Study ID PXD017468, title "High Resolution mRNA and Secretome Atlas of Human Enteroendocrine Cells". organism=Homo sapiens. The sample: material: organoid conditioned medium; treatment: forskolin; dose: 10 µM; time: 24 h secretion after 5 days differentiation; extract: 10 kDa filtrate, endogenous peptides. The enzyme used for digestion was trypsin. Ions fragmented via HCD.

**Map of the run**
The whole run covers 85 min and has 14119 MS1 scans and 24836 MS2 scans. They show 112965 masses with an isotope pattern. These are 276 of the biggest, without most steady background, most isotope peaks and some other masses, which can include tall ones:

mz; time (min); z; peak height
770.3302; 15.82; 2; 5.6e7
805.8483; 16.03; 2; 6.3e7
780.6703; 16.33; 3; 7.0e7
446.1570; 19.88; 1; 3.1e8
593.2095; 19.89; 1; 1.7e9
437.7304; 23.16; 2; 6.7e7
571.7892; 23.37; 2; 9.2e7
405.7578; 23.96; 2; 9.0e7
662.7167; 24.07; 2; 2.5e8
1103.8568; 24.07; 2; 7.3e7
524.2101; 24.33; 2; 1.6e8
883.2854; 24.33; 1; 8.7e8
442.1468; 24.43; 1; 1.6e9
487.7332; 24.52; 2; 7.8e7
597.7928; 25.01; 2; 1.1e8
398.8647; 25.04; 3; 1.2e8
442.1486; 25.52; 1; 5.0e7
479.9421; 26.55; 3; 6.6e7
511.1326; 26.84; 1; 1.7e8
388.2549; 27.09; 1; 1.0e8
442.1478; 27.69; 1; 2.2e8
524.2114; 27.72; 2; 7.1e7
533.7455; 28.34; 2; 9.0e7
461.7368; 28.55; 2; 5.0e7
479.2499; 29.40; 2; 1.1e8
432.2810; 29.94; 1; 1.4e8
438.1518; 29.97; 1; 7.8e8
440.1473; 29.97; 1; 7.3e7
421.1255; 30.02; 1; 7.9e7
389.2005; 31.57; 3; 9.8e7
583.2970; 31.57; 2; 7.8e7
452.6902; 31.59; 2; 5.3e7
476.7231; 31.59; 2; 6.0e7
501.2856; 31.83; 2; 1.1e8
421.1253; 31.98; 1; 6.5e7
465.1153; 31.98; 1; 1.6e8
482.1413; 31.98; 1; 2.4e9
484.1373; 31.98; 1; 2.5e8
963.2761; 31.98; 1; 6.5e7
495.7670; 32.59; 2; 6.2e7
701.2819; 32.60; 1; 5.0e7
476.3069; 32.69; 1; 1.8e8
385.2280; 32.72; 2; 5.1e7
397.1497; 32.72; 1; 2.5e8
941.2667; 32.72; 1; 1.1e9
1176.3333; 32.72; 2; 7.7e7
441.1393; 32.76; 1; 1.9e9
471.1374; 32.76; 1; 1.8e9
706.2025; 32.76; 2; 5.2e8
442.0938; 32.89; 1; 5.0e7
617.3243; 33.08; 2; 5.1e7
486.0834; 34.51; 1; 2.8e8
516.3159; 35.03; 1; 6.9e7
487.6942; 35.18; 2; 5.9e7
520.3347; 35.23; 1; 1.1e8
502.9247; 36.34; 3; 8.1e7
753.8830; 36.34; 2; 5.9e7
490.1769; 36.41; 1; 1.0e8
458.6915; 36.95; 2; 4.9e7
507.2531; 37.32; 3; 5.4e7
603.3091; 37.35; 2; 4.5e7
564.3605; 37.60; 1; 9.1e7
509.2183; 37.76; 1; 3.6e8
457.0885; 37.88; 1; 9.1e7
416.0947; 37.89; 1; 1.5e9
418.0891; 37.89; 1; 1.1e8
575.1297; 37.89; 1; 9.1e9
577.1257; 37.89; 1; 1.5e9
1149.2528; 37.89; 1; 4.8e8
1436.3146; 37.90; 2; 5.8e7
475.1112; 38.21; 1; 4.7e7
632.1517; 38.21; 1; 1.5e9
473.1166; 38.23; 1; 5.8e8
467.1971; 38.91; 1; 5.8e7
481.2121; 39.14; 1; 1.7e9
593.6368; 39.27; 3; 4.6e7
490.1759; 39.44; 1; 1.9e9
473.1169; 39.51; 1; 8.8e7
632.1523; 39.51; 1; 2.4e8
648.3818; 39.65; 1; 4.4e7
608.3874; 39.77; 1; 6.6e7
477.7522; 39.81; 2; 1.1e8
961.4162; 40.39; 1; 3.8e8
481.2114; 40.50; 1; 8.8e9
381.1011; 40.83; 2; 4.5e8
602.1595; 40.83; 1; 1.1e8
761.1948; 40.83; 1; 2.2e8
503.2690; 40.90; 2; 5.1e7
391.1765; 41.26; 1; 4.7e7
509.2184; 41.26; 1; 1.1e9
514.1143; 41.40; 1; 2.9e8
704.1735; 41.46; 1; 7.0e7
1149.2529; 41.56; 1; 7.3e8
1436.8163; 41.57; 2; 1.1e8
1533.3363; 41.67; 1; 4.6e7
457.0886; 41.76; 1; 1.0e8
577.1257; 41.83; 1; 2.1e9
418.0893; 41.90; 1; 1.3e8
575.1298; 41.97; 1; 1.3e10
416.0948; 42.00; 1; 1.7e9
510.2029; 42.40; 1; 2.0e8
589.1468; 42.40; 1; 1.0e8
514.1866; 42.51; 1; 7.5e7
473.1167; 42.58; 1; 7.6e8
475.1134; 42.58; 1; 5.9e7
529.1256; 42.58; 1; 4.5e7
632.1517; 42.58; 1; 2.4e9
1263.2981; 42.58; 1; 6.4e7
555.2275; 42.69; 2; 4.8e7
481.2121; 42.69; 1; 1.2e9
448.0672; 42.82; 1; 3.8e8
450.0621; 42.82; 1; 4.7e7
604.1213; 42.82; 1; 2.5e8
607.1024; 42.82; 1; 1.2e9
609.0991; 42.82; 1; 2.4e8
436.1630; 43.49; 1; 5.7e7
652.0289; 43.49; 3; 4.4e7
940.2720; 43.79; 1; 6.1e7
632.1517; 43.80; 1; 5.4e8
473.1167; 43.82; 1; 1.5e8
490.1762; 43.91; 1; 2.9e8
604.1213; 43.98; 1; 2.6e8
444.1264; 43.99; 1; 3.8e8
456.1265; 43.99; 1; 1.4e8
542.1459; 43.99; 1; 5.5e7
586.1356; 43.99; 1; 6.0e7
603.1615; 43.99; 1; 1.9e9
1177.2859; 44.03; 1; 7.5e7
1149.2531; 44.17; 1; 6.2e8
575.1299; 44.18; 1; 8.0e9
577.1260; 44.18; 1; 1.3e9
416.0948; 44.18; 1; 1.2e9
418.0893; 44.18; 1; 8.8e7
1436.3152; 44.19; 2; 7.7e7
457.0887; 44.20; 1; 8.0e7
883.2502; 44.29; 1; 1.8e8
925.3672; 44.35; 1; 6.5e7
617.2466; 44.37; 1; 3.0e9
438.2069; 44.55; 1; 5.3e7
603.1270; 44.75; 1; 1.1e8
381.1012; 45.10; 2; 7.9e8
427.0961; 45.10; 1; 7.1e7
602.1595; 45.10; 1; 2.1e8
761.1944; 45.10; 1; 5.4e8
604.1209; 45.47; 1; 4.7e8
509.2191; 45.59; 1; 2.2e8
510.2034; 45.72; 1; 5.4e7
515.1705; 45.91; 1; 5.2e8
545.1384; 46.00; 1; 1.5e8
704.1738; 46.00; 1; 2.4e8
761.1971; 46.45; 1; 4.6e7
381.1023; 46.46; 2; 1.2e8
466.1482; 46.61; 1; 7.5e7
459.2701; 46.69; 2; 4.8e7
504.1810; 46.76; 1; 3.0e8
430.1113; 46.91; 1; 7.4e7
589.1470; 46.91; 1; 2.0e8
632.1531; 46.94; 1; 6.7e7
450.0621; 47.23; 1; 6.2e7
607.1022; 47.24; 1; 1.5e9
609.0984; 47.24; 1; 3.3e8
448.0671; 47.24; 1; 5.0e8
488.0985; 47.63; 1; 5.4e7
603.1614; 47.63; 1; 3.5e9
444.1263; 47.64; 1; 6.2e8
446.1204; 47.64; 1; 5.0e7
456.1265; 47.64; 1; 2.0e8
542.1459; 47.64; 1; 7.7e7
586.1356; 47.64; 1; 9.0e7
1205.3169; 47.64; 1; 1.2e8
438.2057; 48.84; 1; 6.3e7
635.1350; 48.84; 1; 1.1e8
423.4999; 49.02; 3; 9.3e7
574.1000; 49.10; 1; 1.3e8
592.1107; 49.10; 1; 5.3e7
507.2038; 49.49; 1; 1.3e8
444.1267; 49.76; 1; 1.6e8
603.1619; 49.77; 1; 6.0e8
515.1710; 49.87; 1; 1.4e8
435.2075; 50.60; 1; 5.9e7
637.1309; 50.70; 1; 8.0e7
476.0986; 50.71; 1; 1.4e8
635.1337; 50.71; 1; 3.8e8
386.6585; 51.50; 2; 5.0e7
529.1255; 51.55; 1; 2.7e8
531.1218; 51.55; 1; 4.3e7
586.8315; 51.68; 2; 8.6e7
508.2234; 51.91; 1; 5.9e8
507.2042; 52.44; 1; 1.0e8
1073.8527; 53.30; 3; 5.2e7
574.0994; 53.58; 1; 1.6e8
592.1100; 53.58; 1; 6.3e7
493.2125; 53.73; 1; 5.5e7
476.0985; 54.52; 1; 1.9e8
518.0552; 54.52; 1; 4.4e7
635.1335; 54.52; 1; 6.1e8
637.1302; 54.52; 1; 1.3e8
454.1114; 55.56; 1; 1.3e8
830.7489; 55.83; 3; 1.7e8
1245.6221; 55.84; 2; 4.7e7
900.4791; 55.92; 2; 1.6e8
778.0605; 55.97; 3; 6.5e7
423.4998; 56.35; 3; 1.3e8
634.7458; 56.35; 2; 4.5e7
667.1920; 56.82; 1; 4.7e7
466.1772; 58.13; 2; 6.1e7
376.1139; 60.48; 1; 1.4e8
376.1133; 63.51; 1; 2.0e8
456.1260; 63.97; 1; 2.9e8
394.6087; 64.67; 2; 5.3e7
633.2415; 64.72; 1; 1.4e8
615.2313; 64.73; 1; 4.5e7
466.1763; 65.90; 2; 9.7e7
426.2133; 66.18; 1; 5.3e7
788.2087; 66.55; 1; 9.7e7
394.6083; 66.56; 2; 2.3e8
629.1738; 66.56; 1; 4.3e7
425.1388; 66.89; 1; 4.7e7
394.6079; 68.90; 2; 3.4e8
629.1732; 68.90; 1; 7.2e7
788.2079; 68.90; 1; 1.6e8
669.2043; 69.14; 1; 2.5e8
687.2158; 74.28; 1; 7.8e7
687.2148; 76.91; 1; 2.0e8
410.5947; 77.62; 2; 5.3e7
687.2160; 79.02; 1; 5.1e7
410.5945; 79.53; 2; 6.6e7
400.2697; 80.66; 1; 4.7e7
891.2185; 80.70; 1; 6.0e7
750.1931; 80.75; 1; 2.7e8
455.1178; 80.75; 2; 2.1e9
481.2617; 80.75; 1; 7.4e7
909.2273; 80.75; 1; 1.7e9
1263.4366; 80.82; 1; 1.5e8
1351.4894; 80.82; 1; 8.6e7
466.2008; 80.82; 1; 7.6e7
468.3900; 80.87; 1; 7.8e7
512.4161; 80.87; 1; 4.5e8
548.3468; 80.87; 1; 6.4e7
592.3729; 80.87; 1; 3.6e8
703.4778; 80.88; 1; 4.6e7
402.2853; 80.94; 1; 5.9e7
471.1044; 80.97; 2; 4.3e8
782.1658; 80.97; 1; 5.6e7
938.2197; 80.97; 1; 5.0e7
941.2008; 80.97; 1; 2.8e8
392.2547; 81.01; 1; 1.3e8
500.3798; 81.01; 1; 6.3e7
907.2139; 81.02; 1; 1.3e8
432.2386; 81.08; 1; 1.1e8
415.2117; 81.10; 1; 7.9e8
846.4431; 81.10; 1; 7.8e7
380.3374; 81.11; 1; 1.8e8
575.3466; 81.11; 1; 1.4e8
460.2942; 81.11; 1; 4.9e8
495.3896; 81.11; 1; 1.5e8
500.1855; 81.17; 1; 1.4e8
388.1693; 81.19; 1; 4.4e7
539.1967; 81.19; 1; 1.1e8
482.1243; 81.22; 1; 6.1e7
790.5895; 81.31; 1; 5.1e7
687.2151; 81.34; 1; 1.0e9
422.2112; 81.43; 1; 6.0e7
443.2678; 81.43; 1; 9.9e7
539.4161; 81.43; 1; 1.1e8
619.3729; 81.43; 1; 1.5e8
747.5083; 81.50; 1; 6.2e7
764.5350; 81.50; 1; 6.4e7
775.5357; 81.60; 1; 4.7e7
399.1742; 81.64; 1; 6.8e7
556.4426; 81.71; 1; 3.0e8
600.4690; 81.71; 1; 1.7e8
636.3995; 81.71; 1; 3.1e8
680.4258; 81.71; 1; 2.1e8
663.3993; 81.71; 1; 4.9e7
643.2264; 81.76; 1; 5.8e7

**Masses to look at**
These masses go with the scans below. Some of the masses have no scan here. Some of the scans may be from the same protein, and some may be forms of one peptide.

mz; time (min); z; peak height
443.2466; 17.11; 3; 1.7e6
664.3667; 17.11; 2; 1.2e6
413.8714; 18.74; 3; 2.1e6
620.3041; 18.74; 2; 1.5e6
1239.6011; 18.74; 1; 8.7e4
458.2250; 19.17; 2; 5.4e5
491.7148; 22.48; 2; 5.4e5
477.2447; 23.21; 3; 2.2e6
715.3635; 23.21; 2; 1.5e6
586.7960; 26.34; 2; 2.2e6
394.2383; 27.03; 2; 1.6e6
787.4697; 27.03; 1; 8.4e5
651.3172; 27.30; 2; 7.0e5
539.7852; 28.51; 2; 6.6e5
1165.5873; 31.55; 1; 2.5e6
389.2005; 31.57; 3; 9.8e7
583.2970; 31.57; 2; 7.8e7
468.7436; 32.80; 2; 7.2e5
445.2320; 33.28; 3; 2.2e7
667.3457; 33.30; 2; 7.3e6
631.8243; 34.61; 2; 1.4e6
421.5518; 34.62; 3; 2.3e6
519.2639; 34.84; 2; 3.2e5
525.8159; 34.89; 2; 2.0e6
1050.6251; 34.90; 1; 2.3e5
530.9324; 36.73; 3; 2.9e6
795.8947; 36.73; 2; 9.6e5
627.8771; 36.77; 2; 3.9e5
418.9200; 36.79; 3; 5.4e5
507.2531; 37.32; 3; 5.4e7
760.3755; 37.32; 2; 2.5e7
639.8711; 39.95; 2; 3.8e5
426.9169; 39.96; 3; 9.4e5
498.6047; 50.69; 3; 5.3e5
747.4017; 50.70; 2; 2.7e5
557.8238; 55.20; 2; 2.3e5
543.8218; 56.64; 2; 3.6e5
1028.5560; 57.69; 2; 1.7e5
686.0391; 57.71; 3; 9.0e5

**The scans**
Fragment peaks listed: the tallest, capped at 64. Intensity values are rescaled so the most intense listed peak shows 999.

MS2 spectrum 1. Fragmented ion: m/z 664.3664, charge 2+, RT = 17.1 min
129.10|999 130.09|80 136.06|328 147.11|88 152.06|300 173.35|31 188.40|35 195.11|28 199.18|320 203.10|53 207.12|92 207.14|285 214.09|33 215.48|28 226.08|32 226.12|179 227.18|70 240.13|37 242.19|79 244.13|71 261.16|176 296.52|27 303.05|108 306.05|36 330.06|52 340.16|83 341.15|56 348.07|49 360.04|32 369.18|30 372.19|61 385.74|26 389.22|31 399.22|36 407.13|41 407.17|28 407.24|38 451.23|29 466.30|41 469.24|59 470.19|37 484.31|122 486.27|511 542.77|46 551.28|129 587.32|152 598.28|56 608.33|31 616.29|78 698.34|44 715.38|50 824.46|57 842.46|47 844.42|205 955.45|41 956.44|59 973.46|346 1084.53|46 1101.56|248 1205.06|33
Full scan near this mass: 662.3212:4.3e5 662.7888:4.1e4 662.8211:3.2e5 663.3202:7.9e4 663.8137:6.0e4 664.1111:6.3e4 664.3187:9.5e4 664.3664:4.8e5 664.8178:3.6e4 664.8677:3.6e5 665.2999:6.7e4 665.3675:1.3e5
Marked peaks: 129.10 is y1-H2O | 486.27 is y4 | 973.46 is y8 | 199.18 is a2 | 1101.56 is y9 | 844.42 is y7 | 226.12 is int PQ | 261.16 is y2 | 587.32 is y5 | 551.28 is y9 2+ | 484.31 is b4 | 147.11 is y1 | 340.16 is int PQN | 130.09 is y1-NH3 | 242.19 is int LK | 244.13 is y2-NH3 | 227.18 is b2 | 372.19 is y3-NH3 | 469.24 is y4-NH3 | 956.44 is y8-NH3 | 824.46 is b7-H2O | 715.38 is y6 | 842.46 is b7 | 542.77 is y9-NH3 2+ | 1084.53 is y9-NH3 | 698.34 is y6-NH3 | 466.30 is b4-H2O | 955.45 is y8-H2O | 389.22 is y3
Proposed peptide: LLKEEQTPQNK
Confidence: 99%

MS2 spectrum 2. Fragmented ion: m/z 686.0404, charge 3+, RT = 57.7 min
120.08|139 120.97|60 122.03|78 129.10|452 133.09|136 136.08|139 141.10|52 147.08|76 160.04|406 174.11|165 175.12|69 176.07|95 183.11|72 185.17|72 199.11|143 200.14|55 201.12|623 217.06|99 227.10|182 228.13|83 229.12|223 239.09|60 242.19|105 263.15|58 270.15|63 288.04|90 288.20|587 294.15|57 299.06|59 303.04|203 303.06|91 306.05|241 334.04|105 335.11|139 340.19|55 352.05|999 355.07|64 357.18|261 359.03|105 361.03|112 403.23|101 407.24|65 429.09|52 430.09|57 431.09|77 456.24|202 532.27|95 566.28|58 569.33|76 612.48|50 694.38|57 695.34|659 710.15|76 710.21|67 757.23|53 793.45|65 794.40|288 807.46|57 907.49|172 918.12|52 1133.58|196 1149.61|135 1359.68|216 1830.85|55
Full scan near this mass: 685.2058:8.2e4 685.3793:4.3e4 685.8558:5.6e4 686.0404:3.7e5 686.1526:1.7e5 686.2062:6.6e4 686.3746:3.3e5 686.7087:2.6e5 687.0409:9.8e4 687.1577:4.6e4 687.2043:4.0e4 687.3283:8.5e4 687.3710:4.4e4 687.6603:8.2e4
Marked peaks: 695.34 is y5 | 201.12 is a2 | 288.20 is y2 | 794.40 is y6 | 357.18 is b3 | 229.12 is b2 | 1359.68 is y11 | 456.24 is b4 | 1133.58 is y9 | 227.10 is int PE | 907.49 is y7 | 199.11 is int PE-CO | 136.08 is imm Y | 1149.61 is b10 | 242.19 is int LK | 403.23 is y3 | 532.27 is y4 | 228.13 is int QV | 569.33 is b5 | 175.12 is y1 | 566.28 is int PEPEL | 340.19 is int PEL | 200.14 is int QV-CO
Proposed peptide: DLQVLKPEPELVYEDLR
Confidence: 99%

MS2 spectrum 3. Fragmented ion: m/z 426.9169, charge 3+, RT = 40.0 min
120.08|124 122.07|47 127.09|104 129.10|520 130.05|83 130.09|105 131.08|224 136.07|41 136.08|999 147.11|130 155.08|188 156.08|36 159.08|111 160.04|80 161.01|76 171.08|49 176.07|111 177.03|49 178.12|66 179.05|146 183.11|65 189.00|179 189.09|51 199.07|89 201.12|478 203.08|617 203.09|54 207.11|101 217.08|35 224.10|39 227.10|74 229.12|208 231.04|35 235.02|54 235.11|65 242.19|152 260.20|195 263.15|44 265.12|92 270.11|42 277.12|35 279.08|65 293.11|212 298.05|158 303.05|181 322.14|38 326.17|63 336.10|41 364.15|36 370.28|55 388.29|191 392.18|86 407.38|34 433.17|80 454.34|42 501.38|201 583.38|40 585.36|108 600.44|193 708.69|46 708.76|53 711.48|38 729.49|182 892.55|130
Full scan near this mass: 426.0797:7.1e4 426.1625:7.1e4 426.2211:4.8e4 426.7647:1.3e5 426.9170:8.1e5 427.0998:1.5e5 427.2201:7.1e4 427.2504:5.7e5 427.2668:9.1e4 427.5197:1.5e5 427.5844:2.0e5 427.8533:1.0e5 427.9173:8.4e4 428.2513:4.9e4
Marked peaks: 136.08 is imm Y | 129.10 is y1-H2O | 201.12 is a2 | 229.12 is b2 | 501.38 is y4 | 260.20 is y2 | 600.44 is y5 | 388.29 is y3 | 729.49 is y6 | 242.19 is y2-H2O | 892.55 is y7 | 147.11 is y1 | 130.09 is y1-NH3 | 392.18 is int YEV | 370.28 is y3-H2O | 454.34 is int VIKL | 711.48 is y6-H2O | 322.14 is int SAY | 364.15 is int AYE
Proposed peptide: VESAYEVIKLK
Confidence: 99%

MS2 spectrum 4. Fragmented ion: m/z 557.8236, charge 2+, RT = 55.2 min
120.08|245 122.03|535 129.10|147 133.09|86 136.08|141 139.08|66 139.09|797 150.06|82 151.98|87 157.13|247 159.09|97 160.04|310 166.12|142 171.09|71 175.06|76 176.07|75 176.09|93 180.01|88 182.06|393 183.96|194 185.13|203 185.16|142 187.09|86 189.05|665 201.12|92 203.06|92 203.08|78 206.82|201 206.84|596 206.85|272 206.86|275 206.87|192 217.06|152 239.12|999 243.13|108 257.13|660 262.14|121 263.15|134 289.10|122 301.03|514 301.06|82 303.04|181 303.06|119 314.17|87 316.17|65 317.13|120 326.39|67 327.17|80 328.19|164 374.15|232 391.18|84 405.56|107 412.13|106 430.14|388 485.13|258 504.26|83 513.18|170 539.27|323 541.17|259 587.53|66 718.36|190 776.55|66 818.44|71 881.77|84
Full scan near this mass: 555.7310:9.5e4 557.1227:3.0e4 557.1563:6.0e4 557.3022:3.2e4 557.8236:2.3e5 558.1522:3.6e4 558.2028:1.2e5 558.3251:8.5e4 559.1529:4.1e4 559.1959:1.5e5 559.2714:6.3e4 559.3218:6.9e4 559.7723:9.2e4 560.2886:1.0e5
Marked peaks: 157.13 is a2 | 374.15 is y3-NH3 | 185.13 is b2 | 718.36 is y6 | 129.10 is y1-H2O | 262.14 is y2 | 391.18 is y3 | 504.26 is y4
Proposed peptide: LALVDVLEDK
Confidence: 40%
Next best: LALVDVIEDK (confidence 40%)

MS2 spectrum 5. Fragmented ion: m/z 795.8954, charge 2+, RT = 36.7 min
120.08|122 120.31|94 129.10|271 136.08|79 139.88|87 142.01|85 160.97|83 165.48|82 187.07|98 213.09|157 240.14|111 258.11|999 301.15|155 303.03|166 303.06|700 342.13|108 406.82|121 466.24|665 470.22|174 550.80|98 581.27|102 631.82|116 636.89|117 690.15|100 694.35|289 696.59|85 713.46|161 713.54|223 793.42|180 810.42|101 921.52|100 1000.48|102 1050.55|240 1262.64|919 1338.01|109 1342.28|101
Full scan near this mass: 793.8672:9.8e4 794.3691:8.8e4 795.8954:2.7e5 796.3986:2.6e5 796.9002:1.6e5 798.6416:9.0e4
Marked peaks: 258.11 is b3 | 1262.64 is y11 | 466.24 is y4 | 694.35 is y6 | 1050.55 is y9 | 793.42 is y7 | 470.22 is int PDEK | 213.09 is int PD | 120.08 is imm F | 631.82 is y11 2+ | 240.14 is int AAP | 342.13 is int PDE | 581.27 is y5 | 921.52 is y8 | 187.07 is b2
Proposed peptide: ADAAPDEKVLDSGFR
Confidence: 99%

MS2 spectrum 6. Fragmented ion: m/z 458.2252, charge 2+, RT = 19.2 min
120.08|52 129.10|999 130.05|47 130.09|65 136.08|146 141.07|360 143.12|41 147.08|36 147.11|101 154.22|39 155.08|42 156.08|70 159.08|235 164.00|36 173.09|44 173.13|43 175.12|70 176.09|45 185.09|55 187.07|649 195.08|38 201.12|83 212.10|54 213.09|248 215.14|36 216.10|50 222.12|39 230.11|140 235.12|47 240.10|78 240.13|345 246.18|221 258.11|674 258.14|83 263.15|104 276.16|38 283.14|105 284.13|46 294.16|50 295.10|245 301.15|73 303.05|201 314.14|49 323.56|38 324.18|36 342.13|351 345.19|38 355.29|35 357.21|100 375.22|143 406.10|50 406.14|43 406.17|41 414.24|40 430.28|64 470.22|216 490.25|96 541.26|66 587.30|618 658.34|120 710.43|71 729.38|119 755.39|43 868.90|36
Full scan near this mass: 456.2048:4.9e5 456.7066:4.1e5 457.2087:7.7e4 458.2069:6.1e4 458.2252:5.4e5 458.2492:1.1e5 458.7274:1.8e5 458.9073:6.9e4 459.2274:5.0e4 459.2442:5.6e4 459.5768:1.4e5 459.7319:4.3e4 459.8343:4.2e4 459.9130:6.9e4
Relative to scan 5, this peptide measures about 675.34 Da lighter. Recurring here: that scan's b2 and b3. Shifted by that mass, divided by the ion's charge: scan 5's y8 to 246.18 (y2 here), y9 to 375.22 (y3 here), y11 to 587.30 (y5 here), y11 2+ to 294.16 (y5 2+ here).
Marked peaks: 258.11 is b3 | 187.07 is b2 | 587.30 is y5 | 342.13 is int PDE | 240.13 is int AAP | 159.08 is a2 | 246.18 is y2 | 470.22 is int PDEK | 375.22 is y3 | 230.11 is a3 | 658.34 is y6 | 729.38 is y7 | 357.21 is y3-H2O | 490.25 is y4 | 240.10 is b3-H2O | 294.16 is y5 2+ | 284.13 is int APD
Proposed peptide: ADAAPDEKV
Confidence: 99%

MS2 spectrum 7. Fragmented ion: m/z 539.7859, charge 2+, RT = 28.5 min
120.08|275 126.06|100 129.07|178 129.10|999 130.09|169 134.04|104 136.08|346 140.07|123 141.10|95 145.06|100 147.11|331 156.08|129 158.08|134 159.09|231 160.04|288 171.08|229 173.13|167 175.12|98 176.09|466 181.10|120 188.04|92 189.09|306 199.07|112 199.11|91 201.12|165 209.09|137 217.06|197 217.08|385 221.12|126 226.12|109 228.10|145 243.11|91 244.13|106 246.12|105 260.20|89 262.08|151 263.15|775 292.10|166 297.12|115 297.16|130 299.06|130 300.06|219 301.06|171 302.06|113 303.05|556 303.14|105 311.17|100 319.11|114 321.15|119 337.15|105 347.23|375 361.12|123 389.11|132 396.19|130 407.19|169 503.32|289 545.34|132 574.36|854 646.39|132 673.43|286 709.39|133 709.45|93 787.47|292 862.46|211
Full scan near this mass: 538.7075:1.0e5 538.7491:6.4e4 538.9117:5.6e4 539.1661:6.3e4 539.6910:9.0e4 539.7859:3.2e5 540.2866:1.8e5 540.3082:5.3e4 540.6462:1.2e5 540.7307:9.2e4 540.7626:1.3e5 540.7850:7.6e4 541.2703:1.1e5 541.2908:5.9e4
Marked peaks: 129.10 is y1-H2O | 574.36 is y6 | 347.23 is y3 | 147.11 is y1 | 787.47 is y8 | 503.32 is y5 | 673.43 is y7 | 130.09 is y1-NH3 | 292.10 is b3 | 228.10 is b3-CH4SO | 389.11 is b4-NH3 | 319.11 is int GM(+15.99)N | 226.12 is int GVS-H2O | 244.13 is int GVS | 145.06 is b2 | 260.20 is y2
Proposed peptide: SGM(+15.99)NVAGVSLK
Confidence: 99%

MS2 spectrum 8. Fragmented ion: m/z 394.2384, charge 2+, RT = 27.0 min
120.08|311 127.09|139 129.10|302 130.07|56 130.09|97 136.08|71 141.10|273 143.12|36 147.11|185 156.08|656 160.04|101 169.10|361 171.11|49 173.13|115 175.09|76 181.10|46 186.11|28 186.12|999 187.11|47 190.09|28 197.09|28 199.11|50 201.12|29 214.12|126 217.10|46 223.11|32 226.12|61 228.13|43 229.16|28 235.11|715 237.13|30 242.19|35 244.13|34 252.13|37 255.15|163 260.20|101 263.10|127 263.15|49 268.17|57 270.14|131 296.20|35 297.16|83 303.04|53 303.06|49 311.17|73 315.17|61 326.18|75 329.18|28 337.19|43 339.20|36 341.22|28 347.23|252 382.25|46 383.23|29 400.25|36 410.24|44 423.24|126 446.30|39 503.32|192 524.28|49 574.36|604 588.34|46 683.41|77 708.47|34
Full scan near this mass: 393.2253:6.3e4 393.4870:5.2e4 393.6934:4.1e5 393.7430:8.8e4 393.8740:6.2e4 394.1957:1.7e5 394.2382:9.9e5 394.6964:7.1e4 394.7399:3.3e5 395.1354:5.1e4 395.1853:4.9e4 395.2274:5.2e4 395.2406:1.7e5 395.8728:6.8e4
Compared with scan 7, the neutral mass is about 291.09 Da lighter. Shared peaks include scan 7's y1, y2, y3, y5 and y6.
Marked peaks: 186.12 is a2 | 574.36 is y6 | 129.10 is y1-H2O | 347.23 is y3 | 503.32 is y5 | 147.11 is y1 | 423.24 is b5-H2O | 214.12 is b2 | 260.20 is y2 | 130.09 is y1-NH3 | 315.17 is int AGVS | 226.12 is int GVS-H2O | 228.13 is int VAG | 446.30 is y4 | 242.19 is y2-H2O | 244.13 is int GVS | 197.09 is b2-NH3
Proposed peptide: NVAGVSLK
Confidence: 99%

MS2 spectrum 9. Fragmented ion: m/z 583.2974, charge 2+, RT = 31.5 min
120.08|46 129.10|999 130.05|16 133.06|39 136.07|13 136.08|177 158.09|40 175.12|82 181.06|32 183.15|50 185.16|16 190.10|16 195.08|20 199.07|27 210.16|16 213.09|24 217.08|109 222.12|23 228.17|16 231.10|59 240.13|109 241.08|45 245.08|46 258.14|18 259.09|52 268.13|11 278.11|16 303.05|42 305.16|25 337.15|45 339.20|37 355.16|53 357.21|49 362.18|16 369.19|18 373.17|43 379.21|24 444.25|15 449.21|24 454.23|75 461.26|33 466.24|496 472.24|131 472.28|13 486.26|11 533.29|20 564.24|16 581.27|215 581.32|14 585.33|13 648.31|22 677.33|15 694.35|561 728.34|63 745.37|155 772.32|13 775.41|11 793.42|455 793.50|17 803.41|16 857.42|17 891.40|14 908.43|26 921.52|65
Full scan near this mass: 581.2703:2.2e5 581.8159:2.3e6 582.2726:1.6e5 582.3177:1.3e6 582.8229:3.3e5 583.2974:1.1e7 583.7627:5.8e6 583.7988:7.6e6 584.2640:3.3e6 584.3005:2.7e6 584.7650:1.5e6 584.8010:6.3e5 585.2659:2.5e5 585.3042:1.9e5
Relative to scan 5, this peptide measures about 425.20 Da lighter. Recurring here: that scan's y4, y5, y6, y7 and y8.
Marked peaks: 694.35 is y6 | 466.24 is y4 | 793.42 is y7 | 581.27 is y5 | 472.24 is b4 | 217.08 is a2 | 240.13 is int EK-H2O | 175.12 is y1 | 454.23 is b4-H2O | 921.52 is y8 | 355.16 is b3-H2O | 357.21 is int EKV | 120.08 is imm F | 245.08 is b2 | 373.17 is b3 | 158.09 is y1-NH3 | 339.20 is int EKV-H2O | 461.26 is y8 2+ | 305.16 is y2-NH3 | 449.21 is y4-NH3 | 379.21 is y3 | 258.14 is int EK | 362.18 is y3-NH3 | 564.24 is y5-NH3 | 228.17 is int KV | 444.25 is a4 | 677.33 is y6-NH3 | 585.33 is b5 | 775.41 is y7-H2O
Proposed peptide: DEKVLDSGFR
Confidence: 99%

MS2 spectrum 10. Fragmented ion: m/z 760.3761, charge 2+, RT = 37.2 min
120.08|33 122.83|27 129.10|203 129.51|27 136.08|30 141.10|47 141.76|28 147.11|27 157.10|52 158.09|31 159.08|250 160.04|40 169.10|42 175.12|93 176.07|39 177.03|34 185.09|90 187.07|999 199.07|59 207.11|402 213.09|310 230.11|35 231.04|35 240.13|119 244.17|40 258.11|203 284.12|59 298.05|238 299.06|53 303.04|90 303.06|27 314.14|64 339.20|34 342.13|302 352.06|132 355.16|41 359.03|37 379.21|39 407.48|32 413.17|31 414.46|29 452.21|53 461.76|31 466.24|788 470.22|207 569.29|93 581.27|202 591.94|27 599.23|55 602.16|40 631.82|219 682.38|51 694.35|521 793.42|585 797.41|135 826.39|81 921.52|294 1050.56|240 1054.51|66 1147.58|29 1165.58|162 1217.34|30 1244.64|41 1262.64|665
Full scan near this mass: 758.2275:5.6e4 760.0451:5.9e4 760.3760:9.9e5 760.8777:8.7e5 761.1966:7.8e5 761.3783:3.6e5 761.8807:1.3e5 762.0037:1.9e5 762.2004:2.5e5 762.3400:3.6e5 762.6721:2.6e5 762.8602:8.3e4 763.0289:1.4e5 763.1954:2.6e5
Relative to scan 5, this peptide measures about 71.04 Da lighter. Recurring here: that scan's y4, y5, y6, y7, y8, y9, y11 and y11 2+. Shifted by that mass: scan 5's b3 to 187.07 (b2 here).
Marked peaks: 187.07 is b2 | 466.24 is y4 | 1262.64 is y11 | 793.42 is y7 | 694.35 is y6 | 213.09 is int PD | 342.13 is int PDE | 921.52 is y8 | 159.08 is a2 | 1050.56 is y9 | 631.82 is y11 2+ | 470.22 is int PDEK | 258.11 is b3 | 581.27 is y5 | 1165.58 is y10 | 240.13 is int AAP | 175.12 is y1 | 569.29 is int PDEKV | 185.09 is int PD-CO | 826.39 is b8 | 1054.51 is b10 | 284.12 is int APD | 599.23 is b6 | 682.38 is int PDEKVL | 141.10 is int AP-CO | 169.10 is int AP | 355.16 is b4 | 379.21 is y3 | 230.11 is a3 | 120.08 is imm F | 158.09 is y1-NH3 | 413.17 is int APDE | 1147.58 is y10-H2O
Proposed peptide: DAAPDEKVLDSGFR
Confidence: 99%

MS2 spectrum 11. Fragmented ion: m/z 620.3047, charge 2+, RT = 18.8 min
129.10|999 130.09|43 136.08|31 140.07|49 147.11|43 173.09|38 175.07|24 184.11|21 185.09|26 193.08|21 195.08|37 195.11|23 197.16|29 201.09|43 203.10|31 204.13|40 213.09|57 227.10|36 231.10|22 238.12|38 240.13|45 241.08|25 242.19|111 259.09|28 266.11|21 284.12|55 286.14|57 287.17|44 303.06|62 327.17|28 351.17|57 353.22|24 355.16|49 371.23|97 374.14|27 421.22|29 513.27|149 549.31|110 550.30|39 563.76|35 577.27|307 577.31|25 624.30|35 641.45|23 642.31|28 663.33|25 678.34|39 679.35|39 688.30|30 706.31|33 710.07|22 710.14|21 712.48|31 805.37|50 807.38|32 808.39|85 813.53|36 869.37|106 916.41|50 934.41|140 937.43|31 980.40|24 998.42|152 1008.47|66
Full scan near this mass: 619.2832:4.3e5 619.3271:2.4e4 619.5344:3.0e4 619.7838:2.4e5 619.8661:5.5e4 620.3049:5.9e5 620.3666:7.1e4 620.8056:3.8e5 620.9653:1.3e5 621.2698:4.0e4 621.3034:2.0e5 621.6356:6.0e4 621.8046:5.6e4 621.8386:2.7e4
Marked peaks: 129.10 is y1-H2O | 577.27 is y5 | 998.42 is y8 | 513.27 is y5-CH4SO | 934.41 is y8-CH4SO | 242.19 is b2 | 869.37 is y7 | 371.23 is b3 | 351.17 is y3 | 805.37 is y7-CH4SO | 287.17 is y3-CH4SO | 130.09 is y1-NH3 | 147.11 is y1 | 204.13 is y2 | 563.76 is y9 2+ | 706.31 is y6 | 136.08 is imm Y | 688.30 is y6-H2O | 642.31 is y6-CH4SO | 374.14 is int PEM(+15.99) | 663.33 is b5 | 353.22 is b3-H2O | 980.40 is y8-H2O
Proposed peptide: LKEYEPEM(+15.99)GK
Confidence: 99%

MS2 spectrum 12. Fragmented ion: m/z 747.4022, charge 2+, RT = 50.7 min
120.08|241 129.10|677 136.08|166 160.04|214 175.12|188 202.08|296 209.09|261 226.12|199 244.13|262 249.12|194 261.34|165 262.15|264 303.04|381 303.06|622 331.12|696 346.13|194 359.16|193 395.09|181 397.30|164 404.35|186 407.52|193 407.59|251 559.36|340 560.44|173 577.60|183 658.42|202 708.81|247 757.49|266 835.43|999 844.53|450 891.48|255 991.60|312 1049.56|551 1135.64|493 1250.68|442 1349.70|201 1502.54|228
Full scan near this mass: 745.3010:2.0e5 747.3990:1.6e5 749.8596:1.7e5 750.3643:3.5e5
Marked peaks: 1135.64 is y11 | 844.53 is y8 | 1250.68 is y12 | 559.36 is y5 | 991.60 is y9 | 757.49 is y7 | 244.13 is b2 | 120.08 is imm F | 658.42 is y6 | 226.12 is b2-H2O | 359.16 is b3 | 175.12 is y1
Proposed peptide: DKDGSFSVVITGLR
Confidence: 99%

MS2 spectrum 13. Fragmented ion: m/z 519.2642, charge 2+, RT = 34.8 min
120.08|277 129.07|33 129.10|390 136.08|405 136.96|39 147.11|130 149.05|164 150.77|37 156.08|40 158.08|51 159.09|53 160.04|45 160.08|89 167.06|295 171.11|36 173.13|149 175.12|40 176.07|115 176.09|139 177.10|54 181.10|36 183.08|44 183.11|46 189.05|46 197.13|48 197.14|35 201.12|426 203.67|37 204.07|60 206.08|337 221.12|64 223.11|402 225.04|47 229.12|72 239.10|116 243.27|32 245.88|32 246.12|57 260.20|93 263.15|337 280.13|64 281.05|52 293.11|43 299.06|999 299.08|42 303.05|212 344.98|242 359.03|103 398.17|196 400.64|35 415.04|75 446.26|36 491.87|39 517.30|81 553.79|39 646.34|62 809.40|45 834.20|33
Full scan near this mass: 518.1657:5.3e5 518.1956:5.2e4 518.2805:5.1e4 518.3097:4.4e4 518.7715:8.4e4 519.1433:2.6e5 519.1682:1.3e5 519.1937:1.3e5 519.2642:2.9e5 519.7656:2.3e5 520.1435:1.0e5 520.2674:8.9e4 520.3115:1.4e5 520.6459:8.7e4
Marked peaks: 201.12 is a2 | 136.08 is imm Y | 129.10 is y1-H2O | 147.11 is y1 | 260.20 is y2 | 517.30 is y5 | 229.12 is b2 | 646.34 is y6 | 809.40 is y7 | 446.26 is y4
Proposed peptide: DLYEAGELK
Confidence: 90%

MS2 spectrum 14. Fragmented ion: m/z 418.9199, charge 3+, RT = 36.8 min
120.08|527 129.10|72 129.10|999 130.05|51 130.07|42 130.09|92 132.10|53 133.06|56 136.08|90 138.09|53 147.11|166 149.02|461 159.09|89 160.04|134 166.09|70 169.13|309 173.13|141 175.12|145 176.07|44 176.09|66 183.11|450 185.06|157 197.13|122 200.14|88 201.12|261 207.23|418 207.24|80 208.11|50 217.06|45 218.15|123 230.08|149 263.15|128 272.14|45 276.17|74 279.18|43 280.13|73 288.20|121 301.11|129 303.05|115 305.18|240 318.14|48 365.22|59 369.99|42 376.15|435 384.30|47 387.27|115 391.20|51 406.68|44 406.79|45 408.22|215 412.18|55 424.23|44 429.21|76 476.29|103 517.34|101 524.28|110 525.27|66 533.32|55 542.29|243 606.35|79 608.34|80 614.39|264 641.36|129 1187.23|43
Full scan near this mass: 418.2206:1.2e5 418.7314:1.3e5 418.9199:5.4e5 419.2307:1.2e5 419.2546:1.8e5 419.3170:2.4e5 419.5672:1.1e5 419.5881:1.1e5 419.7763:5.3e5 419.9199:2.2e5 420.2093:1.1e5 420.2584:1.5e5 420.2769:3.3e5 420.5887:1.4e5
Marked peaks: 129.10 is y1-H2O | 614.39 is y6 | 201.12 is y2-NH3 | 542.29 is b5 | 305.18 is y3 | 147.11 is y1 | 230.08 is b2 | 301.11 is b3 | 641.36 is b6 | 218.15 is y2 | 524.28 is b5-H2O | 517.34 is y5 | 130.09 is y1-NH3 | 200.14 is y2-H2O | 429.21 is b4 | 412.18 is b4-NH3
Proposed peptide: DNAKLVPVLSAK
Confidence: 99%

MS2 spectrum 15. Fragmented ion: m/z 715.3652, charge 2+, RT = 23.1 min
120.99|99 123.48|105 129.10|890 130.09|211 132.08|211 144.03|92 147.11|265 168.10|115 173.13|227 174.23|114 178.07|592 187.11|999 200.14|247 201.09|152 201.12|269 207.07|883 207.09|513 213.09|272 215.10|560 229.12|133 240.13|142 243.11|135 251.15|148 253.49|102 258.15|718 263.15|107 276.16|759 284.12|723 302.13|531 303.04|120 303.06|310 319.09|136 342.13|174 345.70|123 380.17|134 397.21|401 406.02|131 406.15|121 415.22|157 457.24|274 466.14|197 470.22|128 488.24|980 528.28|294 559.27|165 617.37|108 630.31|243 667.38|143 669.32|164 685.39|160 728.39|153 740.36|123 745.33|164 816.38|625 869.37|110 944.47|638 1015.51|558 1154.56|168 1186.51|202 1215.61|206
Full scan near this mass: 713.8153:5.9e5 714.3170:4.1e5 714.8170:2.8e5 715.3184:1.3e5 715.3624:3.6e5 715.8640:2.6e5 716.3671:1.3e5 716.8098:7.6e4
Marked peaks: 187.11 is a2 | 488.24 is y4 | 129.10 is y1-H2O | 276.16 is y2 | 284.12 is b3-H2O | 258.15 is y2-H2O | 944.47 is y9 | 816.38 is y8 | 215.10 is b2 | 1015.51 is y10 | 302.13 is b3 | 397.21 is b4-H2O | 213.09 is int PD | 201.12 is int SL | 147.11 is y1 | 200.14 is int AK | 630.31 is y6 | 173.13 is int SL-CO | 130.09 is y1-NH3 | 1215.61 is y12 | 342.13 is int PDE | 1154.56 is b12 | 559.27 is y5 | 745.33 is y7 | 685.39 is b7 | 415.22 is b4 | 667.38 is b7-H2O | 240.13 is int AAP | 470.22 is y4-H2O
Proposed peptide: DVSLAKADAAPDEK
Confidence: 99%

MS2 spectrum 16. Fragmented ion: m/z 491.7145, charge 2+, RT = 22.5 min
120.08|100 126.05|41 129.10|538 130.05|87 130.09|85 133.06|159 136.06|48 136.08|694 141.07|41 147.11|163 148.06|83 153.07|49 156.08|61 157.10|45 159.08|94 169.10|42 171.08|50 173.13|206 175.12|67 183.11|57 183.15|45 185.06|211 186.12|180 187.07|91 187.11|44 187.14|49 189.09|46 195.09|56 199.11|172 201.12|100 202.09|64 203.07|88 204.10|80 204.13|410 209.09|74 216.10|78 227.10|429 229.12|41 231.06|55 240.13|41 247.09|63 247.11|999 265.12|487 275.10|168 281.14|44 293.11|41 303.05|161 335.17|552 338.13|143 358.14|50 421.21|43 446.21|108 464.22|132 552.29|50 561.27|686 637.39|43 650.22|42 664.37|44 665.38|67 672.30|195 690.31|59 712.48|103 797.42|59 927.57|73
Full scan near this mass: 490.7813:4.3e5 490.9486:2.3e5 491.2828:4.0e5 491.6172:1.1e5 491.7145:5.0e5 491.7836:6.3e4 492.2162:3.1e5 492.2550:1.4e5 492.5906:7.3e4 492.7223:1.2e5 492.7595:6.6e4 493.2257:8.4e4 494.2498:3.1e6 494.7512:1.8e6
Marked peaks: 136.08 is imm Y | 561.27 is y5 | 335.17 is y3 | 129.10 is y1-H2O | 265.12 is a2 | 227.10 is int EP | 204.13 is y2 | 672.30 is y6-H2O | 186.12 is y2-H2O | 199.11 is int EP-CO | 275.10 is b2-H2O | 147.11 is y1 | 464.22 is y4 | 446.21 is y4-H2O | 130.09 is y1-NH3 | 209.09 is int EP-H2O | 690.31 is y6 | 358.14 is int PEM | 187.11 is y2-NH3 | 281.14 is y5 2+ | 293.11 is b2
Proposed peptide: EYEPEMGK
Confidence: 99%

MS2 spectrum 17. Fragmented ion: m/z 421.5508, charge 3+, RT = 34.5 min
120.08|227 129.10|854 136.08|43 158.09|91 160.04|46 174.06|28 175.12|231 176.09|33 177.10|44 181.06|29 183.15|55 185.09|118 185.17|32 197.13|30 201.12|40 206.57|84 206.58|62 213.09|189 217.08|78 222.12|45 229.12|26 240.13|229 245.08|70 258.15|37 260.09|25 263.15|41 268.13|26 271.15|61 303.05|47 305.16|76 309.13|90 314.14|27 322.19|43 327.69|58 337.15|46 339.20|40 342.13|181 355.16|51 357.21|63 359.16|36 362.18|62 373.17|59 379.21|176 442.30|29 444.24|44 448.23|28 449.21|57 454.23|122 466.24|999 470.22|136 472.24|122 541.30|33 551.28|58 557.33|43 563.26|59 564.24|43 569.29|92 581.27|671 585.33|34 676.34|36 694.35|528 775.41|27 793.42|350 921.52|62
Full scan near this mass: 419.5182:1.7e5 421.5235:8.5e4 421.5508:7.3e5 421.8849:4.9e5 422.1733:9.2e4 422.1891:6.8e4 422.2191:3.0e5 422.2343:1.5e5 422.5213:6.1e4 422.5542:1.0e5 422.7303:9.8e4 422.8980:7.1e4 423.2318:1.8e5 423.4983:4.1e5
Relative to scan 9, this peptide measures about 97.05 Da heavier. The peaks in common include that scan's y1, y3, y4, y5, y6, y7 and y8. Shifted by that mass: that scan's b2 to 342.13 (b3 here), b3 to 470.22 (b4 here), b4 to 569.29 (b5 here).
Marked peaks: 466.24 is y4 | 581.27 is y5 | 694.35 is y6 | 793.42 is y7 | 175.12 is y1 | 240.13 is int EK-H2O | 120.08 is imm F | 213.09 is b2 | 342.13 is b3 | 379.21 is y3 | 470.22 is b4 | 472.24 is int DEKV | 185.09 is a2 | 569.29 is b5 | 158.09 is y1-NH3 | 217.08 is int DE-CO | 305.16 is y2-NH3 | 245.08 is int DE | 357.21 is int EKV | 921.52 is y8 | 362.18 is y3-NH3 | 563.26 is y5-H2O | 373.17 is int DEK | 551.28 is b5-H2O | 449.21 is y4-NH3 | 355.16 is int DEK-H2O | 564.24 is y5-NH3 | 322.19 is y2 | 339.20 is int EKV-H2O | 201.12 is int LD-CO | 258.15 is int EK | 676.34 is y6-H2O | 541.30 is a5 | 448.23 is y4-H2O | 775.41 is y7-H2O | 314.14 is a3 | 229.12 is int LD | 260.09 is int DSG
Proposed peptide: PDEKVLDSGFR
Confidence: 99%

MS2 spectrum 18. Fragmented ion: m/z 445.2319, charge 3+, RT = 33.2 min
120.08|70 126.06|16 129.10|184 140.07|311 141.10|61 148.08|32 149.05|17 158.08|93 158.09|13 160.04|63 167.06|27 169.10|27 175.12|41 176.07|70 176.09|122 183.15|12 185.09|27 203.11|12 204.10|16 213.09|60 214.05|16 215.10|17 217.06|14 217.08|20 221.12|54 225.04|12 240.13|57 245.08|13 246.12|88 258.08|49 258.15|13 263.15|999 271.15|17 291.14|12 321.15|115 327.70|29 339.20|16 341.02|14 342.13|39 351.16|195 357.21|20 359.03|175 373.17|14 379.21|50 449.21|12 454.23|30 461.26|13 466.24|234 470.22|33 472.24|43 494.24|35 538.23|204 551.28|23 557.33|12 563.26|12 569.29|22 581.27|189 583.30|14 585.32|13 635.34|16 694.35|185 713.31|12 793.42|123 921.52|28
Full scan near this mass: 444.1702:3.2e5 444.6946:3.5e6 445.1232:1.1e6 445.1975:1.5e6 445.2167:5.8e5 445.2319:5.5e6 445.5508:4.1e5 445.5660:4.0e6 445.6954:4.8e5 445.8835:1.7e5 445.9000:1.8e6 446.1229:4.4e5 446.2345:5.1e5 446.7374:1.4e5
Relative to scan 17, the neutral mass is about 71.04 Da heavier. Shared peaks include scan 17's y1, y3, y4, y5, y6, y7 and y8.
Marked peaks: 466.24 is y4 | 581.27 is y5 | 694.35 is y6 | 793.42 is y7 | 120.08 is imm F | 141.10 is a2 | 379.21 is y3 | 472.24 is int DEKV | 175.12 is y1 | 342.13 is int PDE | 470.22 is int PDEK | 921.52 is y8 | 169.10 is b2 | 569.29 is int PDEKV | 357.21 is int EKV | 339.20 is int EKV-H2O | 373.17 is int DEK | 583.30 is y10 2+ | 461.26 is y8 2+ | 158.09 is y1-NH3 | 449.21 is y4-NH3 | 563.26 is y5-H2O
Proposed peptide: APDEKVLDSGFR
Confidence: 99%

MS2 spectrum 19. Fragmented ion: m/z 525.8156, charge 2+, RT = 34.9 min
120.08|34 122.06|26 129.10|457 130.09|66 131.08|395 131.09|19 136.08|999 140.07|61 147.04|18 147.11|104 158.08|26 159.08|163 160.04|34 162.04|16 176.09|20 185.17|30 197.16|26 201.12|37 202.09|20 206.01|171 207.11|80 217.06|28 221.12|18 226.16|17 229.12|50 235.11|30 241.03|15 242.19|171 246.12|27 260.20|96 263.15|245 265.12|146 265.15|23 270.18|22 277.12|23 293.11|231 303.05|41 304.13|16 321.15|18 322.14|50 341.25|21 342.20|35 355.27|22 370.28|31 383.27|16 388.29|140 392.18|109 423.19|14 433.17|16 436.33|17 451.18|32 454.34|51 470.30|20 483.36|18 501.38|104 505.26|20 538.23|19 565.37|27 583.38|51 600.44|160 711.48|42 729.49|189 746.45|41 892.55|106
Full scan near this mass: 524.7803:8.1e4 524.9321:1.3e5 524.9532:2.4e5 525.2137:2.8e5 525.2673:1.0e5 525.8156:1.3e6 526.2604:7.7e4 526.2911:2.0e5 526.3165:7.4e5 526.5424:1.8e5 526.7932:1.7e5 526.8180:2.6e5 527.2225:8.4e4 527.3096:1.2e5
Compared with scan 3, the neutral mass is about 228.11 Da lighter. The peaks in common include scan 3's y1, y2, y3, y4, y5, y6 and y7.
Marked peaks: 136.08 is imm Y | 129.10 is y1-H2O | 131.08 is a2 | 293.11 is int YE | 729.49 is y6 | 242.19 is y2-H2O | 159.08 is b2 | 600.44 is y5 | 265.12 is int YE-CO | 388.29 is y3 | 392.18 is int YEV | 892.55 is y7 | 501.38 is y4 | 147.11 is y1 | 260.20 is y2 | 207.11 is int AY-CO | 130.09 is y1-NH3 | 454.34 is int VIKL | 322.14 is b3 | 229.12 is int EV | 711.48 is y6-H2O | 201.12 is int EV-CO | 342.20 is int EVI | 451.18 is b4 | 370.28 is y3-H2O | 235.11 is int AY | 355.27 is int IKL | 341.25 is int VIK | 470.30 is int EVIK | 505.26 is int YEVI | 483.36 is y4-H2O | 304.13 is b3-H2O | 433.17 is b4-H2O | 423.19 is a4
Proposed peptide: SAYEVIKLK
Confidence: 99%

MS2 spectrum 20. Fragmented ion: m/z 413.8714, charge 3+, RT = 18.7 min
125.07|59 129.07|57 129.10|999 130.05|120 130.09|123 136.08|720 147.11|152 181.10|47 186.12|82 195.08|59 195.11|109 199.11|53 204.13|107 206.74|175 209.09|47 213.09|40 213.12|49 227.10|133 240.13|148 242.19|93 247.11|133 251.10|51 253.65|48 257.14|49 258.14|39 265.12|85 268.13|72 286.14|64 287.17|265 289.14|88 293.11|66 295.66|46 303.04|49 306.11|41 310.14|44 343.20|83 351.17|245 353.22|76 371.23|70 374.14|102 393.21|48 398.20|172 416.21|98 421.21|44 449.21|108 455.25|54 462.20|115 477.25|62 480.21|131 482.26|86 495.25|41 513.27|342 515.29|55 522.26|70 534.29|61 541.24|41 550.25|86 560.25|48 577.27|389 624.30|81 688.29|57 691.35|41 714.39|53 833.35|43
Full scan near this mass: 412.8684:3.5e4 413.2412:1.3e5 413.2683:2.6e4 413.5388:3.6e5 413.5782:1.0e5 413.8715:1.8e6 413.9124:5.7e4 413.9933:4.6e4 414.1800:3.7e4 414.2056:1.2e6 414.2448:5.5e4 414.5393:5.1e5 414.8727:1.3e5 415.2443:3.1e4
Same neutral mass as scan 11, at another charge and at about the same time. Recurring here: that scan's b2, b3, y1, y2, y3 and y5.
Marked peaks: 129.10 is y1-H2O | 136.08 is imm Y | 577.27 is y5 | 513.27 is y5-CH4SO | 287.17 is y3-CH4SO | 351.17 is y3 | 147.11 is y1 | 480.21 is y4 | 130.09 is y1-NH3 | 462.20 is y4-H2O | 204.13 is y2 | 374.14 is int PEM(+15.99) | 416.21 is y4-CH4SO | 242.19 is b2 | 289.14 is y5 2+ | 550.25 is int KEYE | 186.12 is y2-H2O | 353.22 is b3-H2O | 371.23 is b3 | 534.29 is b4 | 688.29 is y6-H2O | 257.14 is y5-CH4SO 2+ | 421.21 is int KEY
Proposed peptide: LKEYEPEM(+15.99)GK
Confidence: 99%

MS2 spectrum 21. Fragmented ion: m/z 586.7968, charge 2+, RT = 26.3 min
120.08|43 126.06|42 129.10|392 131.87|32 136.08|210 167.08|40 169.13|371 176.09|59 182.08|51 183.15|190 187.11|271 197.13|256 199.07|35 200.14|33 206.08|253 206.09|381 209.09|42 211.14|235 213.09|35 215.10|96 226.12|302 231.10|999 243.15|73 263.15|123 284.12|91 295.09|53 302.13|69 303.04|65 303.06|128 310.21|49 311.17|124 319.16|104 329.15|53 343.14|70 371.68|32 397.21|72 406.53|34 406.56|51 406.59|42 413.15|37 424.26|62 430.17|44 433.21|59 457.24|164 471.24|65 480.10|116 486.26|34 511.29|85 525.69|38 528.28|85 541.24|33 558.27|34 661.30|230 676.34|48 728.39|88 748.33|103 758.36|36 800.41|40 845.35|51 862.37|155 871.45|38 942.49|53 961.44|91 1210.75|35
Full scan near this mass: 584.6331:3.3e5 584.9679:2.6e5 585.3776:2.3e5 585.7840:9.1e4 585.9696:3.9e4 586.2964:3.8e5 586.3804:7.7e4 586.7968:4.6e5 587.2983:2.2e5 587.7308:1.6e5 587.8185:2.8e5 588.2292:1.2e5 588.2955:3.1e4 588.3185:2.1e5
Compared with scan 15, this peptide measures about 257.14 Da lighter. Recurring here: scan 15's b2 and b3. Shifted by that mass: scan 15's y4 to 231.10 (y2 here), y10 to 758.36 (y8 here).
Marked peaks: 231.10 is y2 | 187.11 is a2 | 215.10 is b2 | 284.12 is b3-H2O | 397.21 is b4-H2O | 302.13 is b3 | 942.49 is b10 | 329.15 is int ADAA | 800.41 is b8 | 871.45 is b9 | 758.36 is y8 | 213.09 is y2-H2O
Proposed peptide: DVSLAKADAAPD
Confidence: 99%

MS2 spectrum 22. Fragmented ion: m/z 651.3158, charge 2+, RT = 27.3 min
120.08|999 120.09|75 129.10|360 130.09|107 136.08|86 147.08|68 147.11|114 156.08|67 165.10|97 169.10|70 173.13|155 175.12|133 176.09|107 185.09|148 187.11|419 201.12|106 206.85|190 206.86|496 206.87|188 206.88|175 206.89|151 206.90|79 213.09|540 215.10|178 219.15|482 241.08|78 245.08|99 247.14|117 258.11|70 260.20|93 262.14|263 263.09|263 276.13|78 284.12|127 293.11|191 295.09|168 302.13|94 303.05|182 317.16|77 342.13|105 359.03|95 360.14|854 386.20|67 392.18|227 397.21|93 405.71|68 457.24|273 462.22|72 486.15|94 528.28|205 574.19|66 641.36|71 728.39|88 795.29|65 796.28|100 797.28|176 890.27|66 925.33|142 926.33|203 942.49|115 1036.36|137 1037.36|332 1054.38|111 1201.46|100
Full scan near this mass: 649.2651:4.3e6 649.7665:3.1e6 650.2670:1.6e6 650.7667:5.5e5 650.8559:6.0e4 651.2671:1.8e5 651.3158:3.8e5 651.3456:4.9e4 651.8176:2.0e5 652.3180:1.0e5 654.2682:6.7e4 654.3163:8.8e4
Relative to scan 15, this peptide measures about 128.10 Da lighter. Recurring here: scan 15's b2 and b3. Shifted by that mass: scan 15's y4 to 360.14 (y3 here).
Marked peaks: 360.14 is y3 | 187.11 is a2 | 263.09 is y2 | 215.10 is b2 | 284.12 is b3-H2O | 942.49 is b10 | 342.13 is y3-H2O | 245.08 is y2-H2O | 302.13 is b3 | 397.21 is b4-H2O | 258.11 is int ADA | 386.20 is int AKAD
Proposed peptide: DVSLAKADAAPDE
Confidence: 55%

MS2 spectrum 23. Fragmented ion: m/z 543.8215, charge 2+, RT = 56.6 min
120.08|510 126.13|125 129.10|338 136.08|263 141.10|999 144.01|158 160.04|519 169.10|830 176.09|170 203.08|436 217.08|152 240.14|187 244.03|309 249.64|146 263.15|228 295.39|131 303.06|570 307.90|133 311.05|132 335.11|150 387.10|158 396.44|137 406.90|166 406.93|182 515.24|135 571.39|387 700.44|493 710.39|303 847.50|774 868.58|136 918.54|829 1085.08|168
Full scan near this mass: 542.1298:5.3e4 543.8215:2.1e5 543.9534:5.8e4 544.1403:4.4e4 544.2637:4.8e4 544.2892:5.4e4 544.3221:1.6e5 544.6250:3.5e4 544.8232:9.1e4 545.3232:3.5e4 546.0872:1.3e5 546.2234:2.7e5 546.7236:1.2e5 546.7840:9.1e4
Marked peaks: 141.10 is a2 | 169.10 is b2 | 918.54 is y8 | 847.50 is y7 | 120.08 is imm F | 700.44 is y6 | 571.39 is y5 | 240.14 is b3
Proposed peptide: APAFEGRILL
Confidence: 85%

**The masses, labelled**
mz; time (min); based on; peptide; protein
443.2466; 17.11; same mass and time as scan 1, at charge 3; LLKEEQTPQNK; LDHA
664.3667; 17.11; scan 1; LLKEEQTPQNK; LDHA
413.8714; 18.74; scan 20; LKEYEPEM(+15.99)GK; ATP2A1 (or a close relative)
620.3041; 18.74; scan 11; LKEYEPEM(+15.99)GK; ATP2A1 (or a close relative)
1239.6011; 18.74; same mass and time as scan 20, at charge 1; LKEYEPEM(+15.99)GK; ATP2A1 (or a close relative)
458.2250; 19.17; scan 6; ADAAPDEKV; PIGR
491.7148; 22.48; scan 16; EYEPEMGK; ATP2A1 (or a close relative)
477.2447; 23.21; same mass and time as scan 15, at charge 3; DVSLAKADAAPDEK; PIGR
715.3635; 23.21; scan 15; DVSLAKADAAPDEK; PIGR
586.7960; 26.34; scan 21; DVSLAKADAAPD; PIGR
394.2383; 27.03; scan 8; NVAGVSLK; LDHA
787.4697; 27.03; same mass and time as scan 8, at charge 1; NVAGVSLK; LDHA
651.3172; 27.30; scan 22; DVSLAKADAAPDE (uncertain); PIGR, if the peptide is right
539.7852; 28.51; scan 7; SGM(+15.99)NVAGVSLK; LDHA
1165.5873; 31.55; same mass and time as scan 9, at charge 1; DEKVLDSGFR; PIGR
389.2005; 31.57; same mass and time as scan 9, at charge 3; DEKVLDSGFR; PIGR
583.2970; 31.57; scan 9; DEKVLDSGFR; PIGR
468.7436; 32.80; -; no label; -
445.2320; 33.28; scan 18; APDEKVLDSGFR; PIGR
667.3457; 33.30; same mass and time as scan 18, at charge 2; APDEKVLDSGFR; PIGR
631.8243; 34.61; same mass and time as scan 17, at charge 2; PDEKVLDSGFR; PIGR
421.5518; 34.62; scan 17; PDEKVLDSGFR; PIGR
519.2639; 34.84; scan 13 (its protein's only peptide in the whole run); DLYEAGELK; ANXA6 (rests on one peptide)
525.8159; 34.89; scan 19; SAYEVIKLK; LDHA (or a close relative)
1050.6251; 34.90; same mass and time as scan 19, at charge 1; SAYEVIKLK; LDHA (or a close relative)
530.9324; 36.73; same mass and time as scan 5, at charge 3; ADAAPDEKVLDSGFR; PIGR
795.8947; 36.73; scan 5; ADAAPDEKVLDSGFR; PIGR
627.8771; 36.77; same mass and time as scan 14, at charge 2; DNAKLVPVLSAK; TALDO1
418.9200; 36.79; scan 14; DNAKLVPVLSAK; TALDO1
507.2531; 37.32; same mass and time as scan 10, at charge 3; DAAPDEKVLDSGFR; PIGR
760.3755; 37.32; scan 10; DAAPDEKVLDSGFR; PIGR
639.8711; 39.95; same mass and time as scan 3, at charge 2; VESAYEVIKLK; LDHA (or a close relative)
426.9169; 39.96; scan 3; VESAYEVIKLK; LDHA (or a close relative)
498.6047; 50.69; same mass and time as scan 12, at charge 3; DKDGSFSVVITGLR; PIGR
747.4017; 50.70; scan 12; DKDGSFSVVITGLR; PIGR
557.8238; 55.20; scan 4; LALVDVLEDK (only a guess); LDHA (or a close relative), if the peptide is right
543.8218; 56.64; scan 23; APAFEGRILL; PIGR
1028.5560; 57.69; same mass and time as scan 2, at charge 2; DLQVLKPEPELVYEDLR; PIGR
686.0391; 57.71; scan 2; DLQVLKPEPELVYEDLR; PIGR

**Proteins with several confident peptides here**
- Scans 1, 3, 7, 8 and 19: 5 peptides of L-lactate dehydrogenase A chain (LDHA, P00338). These scans cover residues 12-22, 202-212 and 235-245 of its 332 residues. 2 of the peptides could also come from a close relative. Scan 4 may belong here too.
- Scans 2, 5, 6, 9, 10, 12, 15, 17, 18, 21 and 23: 11 peptides of Polymeric immunoglobulin receptor (PIGR, P01833). These scans cover residues 234-250, 290-299, 303-316 and 572-592 of its 764 residues. Scan 22 may belong here too.
- Scans 11, 16 and 20: 2 peptides of Sarcoplasmic/endoplasmic reticulum calcium ATPase 1 (ATP2A1, O14983). These scans cover residues 119-128 of its 1001 residues. Each could also come from a close relative.